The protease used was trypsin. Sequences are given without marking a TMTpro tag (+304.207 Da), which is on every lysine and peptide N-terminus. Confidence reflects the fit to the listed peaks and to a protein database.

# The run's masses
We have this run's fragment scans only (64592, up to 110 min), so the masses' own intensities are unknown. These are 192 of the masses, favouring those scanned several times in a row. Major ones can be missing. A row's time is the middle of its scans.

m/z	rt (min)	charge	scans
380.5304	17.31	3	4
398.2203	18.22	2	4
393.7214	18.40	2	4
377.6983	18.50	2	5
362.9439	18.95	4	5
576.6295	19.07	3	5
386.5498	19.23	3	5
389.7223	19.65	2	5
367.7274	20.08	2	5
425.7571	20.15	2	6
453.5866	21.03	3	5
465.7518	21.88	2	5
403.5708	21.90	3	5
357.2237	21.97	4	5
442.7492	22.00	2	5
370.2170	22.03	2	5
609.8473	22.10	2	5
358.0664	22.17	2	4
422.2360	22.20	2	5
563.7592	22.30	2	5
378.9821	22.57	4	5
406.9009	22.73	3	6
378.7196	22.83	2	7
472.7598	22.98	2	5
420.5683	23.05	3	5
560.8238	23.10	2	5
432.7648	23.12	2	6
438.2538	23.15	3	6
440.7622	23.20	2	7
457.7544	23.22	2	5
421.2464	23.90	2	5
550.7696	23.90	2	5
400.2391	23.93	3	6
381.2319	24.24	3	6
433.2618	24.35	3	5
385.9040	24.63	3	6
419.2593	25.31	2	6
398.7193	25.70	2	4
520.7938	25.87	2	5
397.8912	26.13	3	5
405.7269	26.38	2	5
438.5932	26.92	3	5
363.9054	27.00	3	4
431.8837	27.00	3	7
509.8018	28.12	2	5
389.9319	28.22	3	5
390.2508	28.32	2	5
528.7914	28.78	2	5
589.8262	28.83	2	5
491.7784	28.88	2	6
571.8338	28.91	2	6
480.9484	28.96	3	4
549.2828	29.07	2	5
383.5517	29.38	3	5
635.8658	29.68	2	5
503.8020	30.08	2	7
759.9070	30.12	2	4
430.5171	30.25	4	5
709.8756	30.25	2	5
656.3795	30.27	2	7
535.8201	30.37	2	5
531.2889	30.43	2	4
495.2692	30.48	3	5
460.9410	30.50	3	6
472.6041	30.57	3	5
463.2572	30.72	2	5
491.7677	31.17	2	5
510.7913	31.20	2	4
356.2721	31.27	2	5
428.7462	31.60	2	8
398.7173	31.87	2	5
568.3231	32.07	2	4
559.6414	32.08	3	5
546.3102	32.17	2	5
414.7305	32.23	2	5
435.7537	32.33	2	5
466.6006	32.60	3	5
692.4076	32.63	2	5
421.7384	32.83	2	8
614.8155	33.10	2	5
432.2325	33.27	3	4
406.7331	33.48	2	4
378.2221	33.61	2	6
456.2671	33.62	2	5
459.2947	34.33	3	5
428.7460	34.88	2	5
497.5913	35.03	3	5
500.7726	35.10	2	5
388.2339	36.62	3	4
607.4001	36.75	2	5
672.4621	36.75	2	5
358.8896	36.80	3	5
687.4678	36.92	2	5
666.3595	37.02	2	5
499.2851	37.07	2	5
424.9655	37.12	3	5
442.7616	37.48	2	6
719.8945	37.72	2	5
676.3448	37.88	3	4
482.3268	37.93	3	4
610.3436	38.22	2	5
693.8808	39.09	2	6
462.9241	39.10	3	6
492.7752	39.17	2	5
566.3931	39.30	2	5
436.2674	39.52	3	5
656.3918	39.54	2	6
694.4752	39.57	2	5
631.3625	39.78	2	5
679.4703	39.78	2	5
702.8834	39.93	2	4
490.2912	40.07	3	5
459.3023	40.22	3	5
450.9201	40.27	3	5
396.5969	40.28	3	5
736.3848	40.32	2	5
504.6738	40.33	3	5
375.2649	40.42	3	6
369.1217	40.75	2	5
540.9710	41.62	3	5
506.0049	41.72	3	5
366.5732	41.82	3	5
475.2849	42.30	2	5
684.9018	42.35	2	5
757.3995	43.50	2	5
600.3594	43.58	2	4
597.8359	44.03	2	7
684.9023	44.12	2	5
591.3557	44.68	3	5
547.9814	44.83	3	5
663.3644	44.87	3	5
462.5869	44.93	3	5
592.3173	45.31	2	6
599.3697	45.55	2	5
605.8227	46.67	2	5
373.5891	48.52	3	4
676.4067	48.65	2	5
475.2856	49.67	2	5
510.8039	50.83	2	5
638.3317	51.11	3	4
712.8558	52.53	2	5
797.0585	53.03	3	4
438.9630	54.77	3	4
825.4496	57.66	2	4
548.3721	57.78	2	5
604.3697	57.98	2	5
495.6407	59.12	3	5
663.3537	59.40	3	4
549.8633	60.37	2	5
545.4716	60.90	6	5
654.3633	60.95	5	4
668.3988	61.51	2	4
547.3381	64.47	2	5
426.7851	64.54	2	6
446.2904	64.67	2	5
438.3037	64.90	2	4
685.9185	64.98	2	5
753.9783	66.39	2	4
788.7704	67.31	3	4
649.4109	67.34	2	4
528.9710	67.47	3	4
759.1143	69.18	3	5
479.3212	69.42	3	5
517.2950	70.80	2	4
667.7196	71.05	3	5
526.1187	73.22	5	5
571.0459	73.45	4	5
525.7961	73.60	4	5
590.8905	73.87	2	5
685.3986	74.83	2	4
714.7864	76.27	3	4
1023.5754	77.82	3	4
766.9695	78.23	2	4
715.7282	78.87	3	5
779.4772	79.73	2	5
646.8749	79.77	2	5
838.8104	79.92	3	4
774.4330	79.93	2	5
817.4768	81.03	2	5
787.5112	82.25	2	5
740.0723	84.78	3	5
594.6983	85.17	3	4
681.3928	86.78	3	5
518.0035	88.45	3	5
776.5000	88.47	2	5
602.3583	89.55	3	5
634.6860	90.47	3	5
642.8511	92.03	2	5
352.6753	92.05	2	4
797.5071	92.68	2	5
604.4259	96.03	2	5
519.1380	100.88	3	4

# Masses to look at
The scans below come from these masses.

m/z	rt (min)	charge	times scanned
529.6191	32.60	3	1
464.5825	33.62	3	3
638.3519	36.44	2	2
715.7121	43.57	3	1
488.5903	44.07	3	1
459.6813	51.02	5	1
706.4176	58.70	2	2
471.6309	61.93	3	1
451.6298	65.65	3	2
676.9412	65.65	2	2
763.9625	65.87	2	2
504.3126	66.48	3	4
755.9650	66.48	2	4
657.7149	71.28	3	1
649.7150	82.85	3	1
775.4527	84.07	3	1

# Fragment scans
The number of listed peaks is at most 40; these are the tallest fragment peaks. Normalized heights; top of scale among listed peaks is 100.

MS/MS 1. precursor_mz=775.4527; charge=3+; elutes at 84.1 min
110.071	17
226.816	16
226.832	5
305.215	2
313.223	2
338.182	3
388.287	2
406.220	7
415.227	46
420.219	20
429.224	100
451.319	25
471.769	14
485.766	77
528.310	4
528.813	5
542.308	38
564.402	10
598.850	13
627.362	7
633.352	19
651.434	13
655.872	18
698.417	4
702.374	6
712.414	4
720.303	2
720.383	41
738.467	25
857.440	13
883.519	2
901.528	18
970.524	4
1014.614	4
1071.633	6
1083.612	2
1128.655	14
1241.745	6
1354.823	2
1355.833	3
Assignment: NVDSHLLLGGLYSSLK
Assignment confidence: 0.99
Labelled peaks: 110.071 immonium H | 305.215 intact tag | 338.182 int SHL | 420.219 b5-H2O²⁺ | 429.224 b5²⁺ | 451.319 y1 | 485.766 b6²⁺ | 542.308 b7²⁺ | 564.402 y2 | 598.850 b8²⁺ | 627.362 b9²⁺ | 633.352 b3 | 651.434 y3 | 655.872 b10²⁺ | 702.374 b4-H2O | 712.414 b11²⁺ | 720.383 b4 | 738.467 y4 | 857.440 b5 | 883.519 y5-H2O | 901.528 y5 | 970.524 b6 | 1014.614 y6 | 1071.633 y7 | 1083.612 b7 | 1128.655 y8 | 1241.745 y9 | 1354.823 y10 | 1355.833 y10 iso1

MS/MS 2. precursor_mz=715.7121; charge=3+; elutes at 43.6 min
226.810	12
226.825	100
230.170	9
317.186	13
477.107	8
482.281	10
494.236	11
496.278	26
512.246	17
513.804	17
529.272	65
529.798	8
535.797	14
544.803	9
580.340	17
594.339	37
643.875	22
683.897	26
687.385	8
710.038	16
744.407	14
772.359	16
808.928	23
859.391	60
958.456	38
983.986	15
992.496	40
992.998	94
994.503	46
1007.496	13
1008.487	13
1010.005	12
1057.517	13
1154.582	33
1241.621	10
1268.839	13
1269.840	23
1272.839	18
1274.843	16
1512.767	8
Assignment: GRDSLASPVVSNEPQER
Assignment confidence: 0.99
Labelled peaks: 317.186 b3²⁺ | 496.278 b7²⁺ | 512.246 y4-NH3 | 529.272 y4 | 535.797 b8-H2O²⁺ | 544.803 b8²⁺ | 594.339 b9²⁺ | 643.875 b10²⁺ | 687.385 b11²⁺ | 710.038 p-NH3³⁺ | 744.407 b12²⁺ | 772.359 y6 | 808.928 b13²⁺ | 859.391 y7 | 958.456 y8 | 1057.517 y9 | 1154.582 y10 | 1241.621 y11 | 1512.767 y14

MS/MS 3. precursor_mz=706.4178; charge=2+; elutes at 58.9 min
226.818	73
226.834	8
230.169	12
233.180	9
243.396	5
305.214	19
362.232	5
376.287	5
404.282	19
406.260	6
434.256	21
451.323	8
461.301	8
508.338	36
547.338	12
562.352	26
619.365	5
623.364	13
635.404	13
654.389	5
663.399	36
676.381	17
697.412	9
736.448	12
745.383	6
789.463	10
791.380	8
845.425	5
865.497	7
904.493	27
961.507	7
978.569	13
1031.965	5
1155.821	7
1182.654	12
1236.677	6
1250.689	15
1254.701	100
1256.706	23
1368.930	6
Assignment: EIELN[+0.9840]GK
Assignment confidence: 0.50
Alternative assignments: ELELN[+0.9840]GK (prob. 0.50)
I/L variants: identical fragment masses.
Labelled peaks, taking the likeliest candidate: 305.214 intact tag | 406.260 a1 | 434.256 b1 | 451.323 y1 | 508.338 y2 | 547.338 b2 | 623.364 y3 | 676.381 b3 | 697.412 p-H2O²⁺ | 736.448 y4 | 789.463 b4 | 865.497 y5 | 904.493 b5 | 961.507 b6 | 978.569 y6

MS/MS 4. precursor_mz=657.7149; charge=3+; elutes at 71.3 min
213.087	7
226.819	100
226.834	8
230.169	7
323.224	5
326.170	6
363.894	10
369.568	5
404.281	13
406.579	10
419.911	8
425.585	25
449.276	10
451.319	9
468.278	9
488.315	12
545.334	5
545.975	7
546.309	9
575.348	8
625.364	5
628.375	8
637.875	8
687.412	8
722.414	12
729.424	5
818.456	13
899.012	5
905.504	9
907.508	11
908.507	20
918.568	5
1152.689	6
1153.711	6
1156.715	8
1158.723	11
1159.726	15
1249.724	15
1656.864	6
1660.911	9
Assignment: VGNFPFSPVKDR
Assignment confidence: 0.99
Labelled peaks: 404.281 b1 | 575.348 b3 | 625.364 y8²⁺ | 722.414 b4 | 899.012 b11²⁺ | 918.568 y5 | 1249.724 y8

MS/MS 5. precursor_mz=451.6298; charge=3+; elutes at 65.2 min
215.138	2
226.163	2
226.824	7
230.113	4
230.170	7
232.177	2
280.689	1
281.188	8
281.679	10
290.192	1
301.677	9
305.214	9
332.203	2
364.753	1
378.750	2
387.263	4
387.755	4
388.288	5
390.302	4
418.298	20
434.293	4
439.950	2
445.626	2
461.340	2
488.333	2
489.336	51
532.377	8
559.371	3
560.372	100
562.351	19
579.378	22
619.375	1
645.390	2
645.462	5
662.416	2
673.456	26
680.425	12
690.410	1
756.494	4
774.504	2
Assignment: LAALTQK
Assignment confidence: 0.99
Labelled peaks: 215.138 int LT | 226.163 y1²⁺ | 230.113 int TQ | 281.679 y2-NH3²⁺ | 290.192 y2²⁺ | 305.214 intact tag | 332.203 y3-NH3²⁺ | 390.302 a1 | 418.298 b1 | 434.293 y1-NH3 | 445.626 p-H2O³⁺ | 461.340 a2 | 489.336 b2 | 532.377 a3 | 560.372 b3 | 562.351 y2-NH3 | 579.378 y2 | 645.462 a4 | 662.416 y3-H2O | 673.456 b4 | 680.425 y3 | 756.494 b5-H2O | 774.504 b5

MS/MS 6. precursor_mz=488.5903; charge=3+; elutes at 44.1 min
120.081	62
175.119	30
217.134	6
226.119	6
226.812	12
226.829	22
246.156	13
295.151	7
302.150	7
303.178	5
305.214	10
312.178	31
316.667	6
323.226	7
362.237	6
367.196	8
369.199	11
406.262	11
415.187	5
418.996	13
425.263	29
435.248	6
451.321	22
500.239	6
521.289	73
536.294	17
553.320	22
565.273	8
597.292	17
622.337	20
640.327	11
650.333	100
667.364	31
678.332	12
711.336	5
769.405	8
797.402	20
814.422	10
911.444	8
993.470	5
Assignment: TDEFNQLHR
Assignment confidence: 0.99
Labelled peaks: 120.081 immonium F | 175.119 y1 | 295.151 y2-NH3 | 305.214 intact tag | 312.178 y2 | 406.262 b1 | 425.263 y3 | 521.289 b2 | 536.294 y4-NH3 | 553.320 y4 | 622.337 a3 | 650.333 b3 | 667.364 y5 | 769.405 a4 | 797.402 b4 | 911.444 b5

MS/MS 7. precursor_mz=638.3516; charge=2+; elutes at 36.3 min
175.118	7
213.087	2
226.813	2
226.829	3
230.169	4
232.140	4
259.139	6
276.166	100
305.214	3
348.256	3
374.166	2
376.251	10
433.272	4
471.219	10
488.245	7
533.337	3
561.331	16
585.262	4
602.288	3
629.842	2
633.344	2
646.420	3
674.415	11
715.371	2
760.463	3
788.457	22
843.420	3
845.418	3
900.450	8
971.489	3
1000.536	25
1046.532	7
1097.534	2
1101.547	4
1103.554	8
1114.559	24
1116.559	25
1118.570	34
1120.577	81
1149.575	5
Assignment: AGQLNPDTR
Assignment confidence: 0.50
Alternative assignments: AGQINPDTR (prob. 0.50)
I/L variants: identical fragment masses.
Labelled peaks, taking the likeliest candidate: 175.118 y1 | 213.087 int PD | 259.139 y2-NH3 | 276.166 y2 | 305.214 intact tag | 348.256 a1 | 374.166 y3-NH3 | 376.251 b1 | 433.272 b2 | 471.219 y4-NH3 | 488.245 y4 | 533.337 a3 | 561.331 b3 | 585.262 y5-NH3 | 602.288 y5 | 629.842 p-NH3²⁺ | 646.420 a4 | 674.415 b4 | 715.371 y6 | 760.463 a5 | 788.457 b5 | 900.450 y8 | 1000.536 b7

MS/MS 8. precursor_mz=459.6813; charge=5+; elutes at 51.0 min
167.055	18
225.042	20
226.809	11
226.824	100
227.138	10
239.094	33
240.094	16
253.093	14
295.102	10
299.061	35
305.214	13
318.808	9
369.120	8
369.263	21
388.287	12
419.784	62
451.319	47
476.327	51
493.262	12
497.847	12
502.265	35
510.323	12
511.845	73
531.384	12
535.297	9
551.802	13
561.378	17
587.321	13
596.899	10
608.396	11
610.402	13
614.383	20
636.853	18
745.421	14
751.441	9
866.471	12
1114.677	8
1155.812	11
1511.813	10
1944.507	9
Assignment: KTLAVAVHN[+0.9840]HYK
Assignment confidence: 0.99
Labelled peaks: 253.093 int HN[+0.9840] | 305.214 intact tag | 369.263 b1²⁺ | 419.784 b2²⁺ | 451.319 y1 | 476.327 b3²⁺ | 502.265 y5²⁺ | 511.845 b4²⁺ | 551.802 y6²⁺ | 561.378 b5²⁺ | 587.321 y7²⁺ | 596.899 b6²⁺ | 614.383 y2 | 636.853 y8²⁺ | 751.441 y3 | 866.471 y4

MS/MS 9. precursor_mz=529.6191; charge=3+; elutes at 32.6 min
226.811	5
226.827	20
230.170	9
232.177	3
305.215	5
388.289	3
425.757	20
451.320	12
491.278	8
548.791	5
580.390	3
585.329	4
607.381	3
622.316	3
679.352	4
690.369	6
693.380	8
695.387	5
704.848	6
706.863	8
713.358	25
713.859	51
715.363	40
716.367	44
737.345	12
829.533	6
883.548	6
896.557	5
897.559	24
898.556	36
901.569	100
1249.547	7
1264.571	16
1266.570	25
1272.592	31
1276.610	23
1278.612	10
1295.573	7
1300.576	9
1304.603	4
Assignment: GEMDKNER
Assignment confidence: 0.90
Labelled peaks: 305.215 intact tag | 425.757 y4²⁺ | 491.278 b2 | 548.791 y6²⁺ | 585.329 b5²⁺ | 622.316 b3 | 737.345 b4

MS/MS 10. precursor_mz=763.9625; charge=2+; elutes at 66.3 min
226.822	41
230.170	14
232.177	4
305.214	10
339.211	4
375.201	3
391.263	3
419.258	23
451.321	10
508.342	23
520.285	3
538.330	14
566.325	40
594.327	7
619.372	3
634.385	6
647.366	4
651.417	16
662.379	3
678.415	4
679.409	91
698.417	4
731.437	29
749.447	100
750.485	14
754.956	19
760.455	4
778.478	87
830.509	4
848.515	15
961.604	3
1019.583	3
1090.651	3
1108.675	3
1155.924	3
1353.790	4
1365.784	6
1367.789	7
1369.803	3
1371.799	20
Assignment: NFLVP[+15.9949]QGK
Assignment confidence: 0.75
Alternative assignments: something else (prob. 0.25)
Labelled peaks: 305.214 intact tag | 391.263 a1 | 419.258 b1 | 451.321 y1 | 508.342 y2 | 538.330 a2 | 566.325 b2 | 619.372 y3-NH3 | 651.417 a3 | 662.379 b3-NH3 | 679.409 b3 | 731.437 y4-H2O | 749.447 y4 | 750.485 a4 | 754.956 p-H2O²⁺ | 778.478 b4 | 848.515 y5 | 961.604 y6 | 1019.583 b6 | 1108.675 y7

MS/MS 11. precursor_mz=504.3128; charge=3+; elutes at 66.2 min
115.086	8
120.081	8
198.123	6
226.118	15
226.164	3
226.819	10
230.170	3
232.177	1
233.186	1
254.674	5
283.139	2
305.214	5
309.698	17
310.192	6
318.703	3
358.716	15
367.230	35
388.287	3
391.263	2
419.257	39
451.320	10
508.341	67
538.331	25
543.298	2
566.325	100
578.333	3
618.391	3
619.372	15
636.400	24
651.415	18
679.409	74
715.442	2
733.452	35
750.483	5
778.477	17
Assignment: NFLVPQGK
Assignment confidence: 0.99
Labelled peaks: 120.081 immonium F | 198.123 int PQ-CO | 226.118 int PQ | 226.164 y1²⁺ | 254.674 y2²⁺ | 283.139 int PQG | 305.214 intact tag | 310.192 y3-NH3²⁺ | 318.703 y3²⁺ | 358.716 y4-NH3²⁺ | 367.230 y4²⁺ | 391.263 a1 | 419.257 b1 | 451.320 y1 | 508.341 y2 | 538.331 a2 | 566.325 b2 | 618.391 y3-H2O | 619.372 y3-NH3 | 636.400 y3 | 651.415 a3 | 679.409 b3 | 715.442 y4-H2O | 733.452 y4 | 750.483 a4 | 778.477 b4

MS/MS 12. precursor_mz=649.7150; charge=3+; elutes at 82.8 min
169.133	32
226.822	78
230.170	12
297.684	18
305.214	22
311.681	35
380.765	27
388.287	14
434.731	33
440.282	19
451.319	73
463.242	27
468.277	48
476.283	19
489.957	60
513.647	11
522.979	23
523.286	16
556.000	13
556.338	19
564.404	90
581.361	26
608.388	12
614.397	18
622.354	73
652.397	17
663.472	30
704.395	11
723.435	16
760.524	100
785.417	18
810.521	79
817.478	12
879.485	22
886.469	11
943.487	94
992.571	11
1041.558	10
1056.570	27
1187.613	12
Assignment: M[+15.9949]AVYTGIMPVLK
Assignment confidence: 0.99
Labelled peaks: 305.214 intact tag | 380.765 y4²⁺ | 451.319 y1 | 523.286 b2 | 564.404 y2 | 622.354 b3 | 663.472 y3 | 760.524 y4 | 785.417 b4 | 879.485 b6-CH4SO | 886.469 b5 | 943.487 b6 | 992.571 b7-CH4SO | 1056.570 b7 | 1187.613 b8

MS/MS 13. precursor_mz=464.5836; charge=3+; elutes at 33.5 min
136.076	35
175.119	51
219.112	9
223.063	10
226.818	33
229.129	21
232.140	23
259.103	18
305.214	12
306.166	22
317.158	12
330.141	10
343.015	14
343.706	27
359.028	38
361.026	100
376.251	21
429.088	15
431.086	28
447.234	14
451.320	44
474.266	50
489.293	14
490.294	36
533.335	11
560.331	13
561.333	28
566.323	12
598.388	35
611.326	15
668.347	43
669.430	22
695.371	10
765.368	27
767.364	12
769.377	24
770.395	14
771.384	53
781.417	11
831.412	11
Assignment: ANAYGHGIER
Assignment confidence: 0.99
Labelled peaks: 136.076 immonium Y | 175.119 y1 | 305.214 intact tag | 306.166 y5²⁺ | 376.251 b1 | 474.266 y4 | 490.294 b2 | 533.335 a3 | 561.333 b3 | 611.326 y5 | 668.347 y6 | 781.417 b5 | 831.412 y7

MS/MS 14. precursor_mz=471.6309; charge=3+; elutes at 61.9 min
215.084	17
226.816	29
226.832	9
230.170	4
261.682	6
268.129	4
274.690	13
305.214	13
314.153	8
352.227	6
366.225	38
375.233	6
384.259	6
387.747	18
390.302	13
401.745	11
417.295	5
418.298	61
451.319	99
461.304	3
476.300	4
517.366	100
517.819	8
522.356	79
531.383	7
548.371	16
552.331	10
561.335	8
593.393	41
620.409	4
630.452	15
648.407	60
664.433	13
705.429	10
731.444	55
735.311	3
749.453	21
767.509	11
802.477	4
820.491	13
Assignment: IVMTAAAK
Assignment confidence: 0.99
Labelled peaks: 261.682 y2²⁺ | 305.214 intact tag | 390.302 a1 | 418.298 b1 | 451.319 y1 | 517.366 b2 | 522.356 y2 | 593.393 y3 | 620.409 a3 | 648.407 b3 | 664.433 y4 | 731.444 b4-H2O | 749.453 b4 | 802.477 b5-H2O | 820.491 b5

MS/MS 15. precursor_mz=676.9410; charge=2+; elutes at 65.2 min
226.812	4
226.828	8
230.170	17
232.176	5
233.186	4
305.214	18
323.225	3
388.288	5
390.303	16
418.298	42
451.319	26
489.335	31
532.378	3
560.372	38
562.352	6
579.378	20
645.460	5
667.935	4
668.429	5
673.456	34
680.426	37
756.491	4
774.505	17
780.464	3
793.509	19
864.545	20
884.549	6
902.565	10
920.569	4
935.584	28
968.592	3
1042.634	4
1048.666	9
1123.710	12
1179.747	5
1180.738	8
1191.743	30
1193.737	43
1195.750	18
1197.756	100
The same neutral mass as scan 5, at another charge and at about the same time. Shared peaks include scan 5's b1, b2, b3, b4, b5, y2 and y3.
Assignment: LAALTQK
Assignment confidence: 0.99
Labelled peaks: 305.214 intact tag | 390.303 a1 | 418.298 b1 | 451.319 y1 | 489.335 b2 | 532.378 a3 | 560.372 b3 | 562.352 y2-NH3 | 579.378 y2 | 645.460 a4 | 667.935 p-H2O²⁺ | 668.429 p-NH3²⁺ | 673.456 b4 | 680.426 y3 | 756.491 b5-H2O | 774.505 b5 | 793.509 y4 | 864.545 y5 | 884.549 b6-H2O | 902.565 b6 | 935.584 y6

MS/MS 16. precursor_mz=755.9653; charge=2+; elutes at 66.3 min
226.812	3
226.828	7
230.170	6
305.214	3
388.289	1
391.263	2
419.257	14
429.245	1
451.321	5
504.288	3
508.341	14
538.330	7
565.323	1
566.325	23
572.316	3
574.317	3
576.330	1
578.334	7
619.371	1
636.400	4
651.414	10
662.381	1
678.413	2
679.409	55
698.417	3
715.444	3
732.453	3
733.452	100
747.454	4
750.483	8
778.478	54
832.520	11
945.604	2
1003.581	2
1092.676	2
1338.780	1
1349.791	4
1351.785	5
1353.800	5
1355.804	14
The same neutral mass as scan 11, at another charge and at about the same time. The peaks in common include that scan's b1, b2, b3, b4, y1, y2, y3 and y4.
Assignment: NFLVPQGK
Assignment confidence: 0.99
Labelled peaks: 305.214 intact tag | 391.263 a1 | 419.257 b1 | 451.321 y1 | 508.341 y2 | 538.330 a2 | 566.325 b2 | 619.371 y3-NH3 | 636.400 y3 | 651.414 a3 | 662.381 b3-NH3 | 679.409 b3 | 715.444 y4-H2O | 733.452 y4 | 747.454 p-NH3²⁺ | 750.483 a4 | 778.478 b4 | 832.520 y5 | 945.604 y6 | 1003.581 b6 | 1092.676 y7

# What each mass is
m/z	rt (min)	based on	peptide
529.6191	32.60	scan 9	GEMDKNER
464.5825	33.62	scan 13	ANAYGHGIER
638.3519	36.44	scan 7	AGQLNPDTR (I or L uncertain)
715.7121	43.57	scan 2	GRDSLASPVVSNEPQER
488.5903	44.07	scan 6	TDEFNQLHR
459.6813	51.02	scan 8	KTLAVAVHN[+0.9840]HYK
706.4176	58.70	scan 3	EIELN[+0.9840]GK (I or L uncertain)
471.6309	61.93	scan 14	IVMTAAAK
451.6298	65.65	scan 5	LAALTQK
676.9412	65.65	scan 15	LAALTQK
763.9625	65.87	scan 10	NFLVP[+15.9949]QGK (uncertain)
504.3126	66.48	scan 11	NFLVPQGK
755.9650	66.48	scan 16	NFLVPQGK
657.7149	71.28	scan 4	VGNFPFSPVKDR
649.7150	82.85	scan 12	M[+15.9949]AVYTGIMPVLK
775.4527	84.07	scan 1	NVDSHLLLGGLYSSLK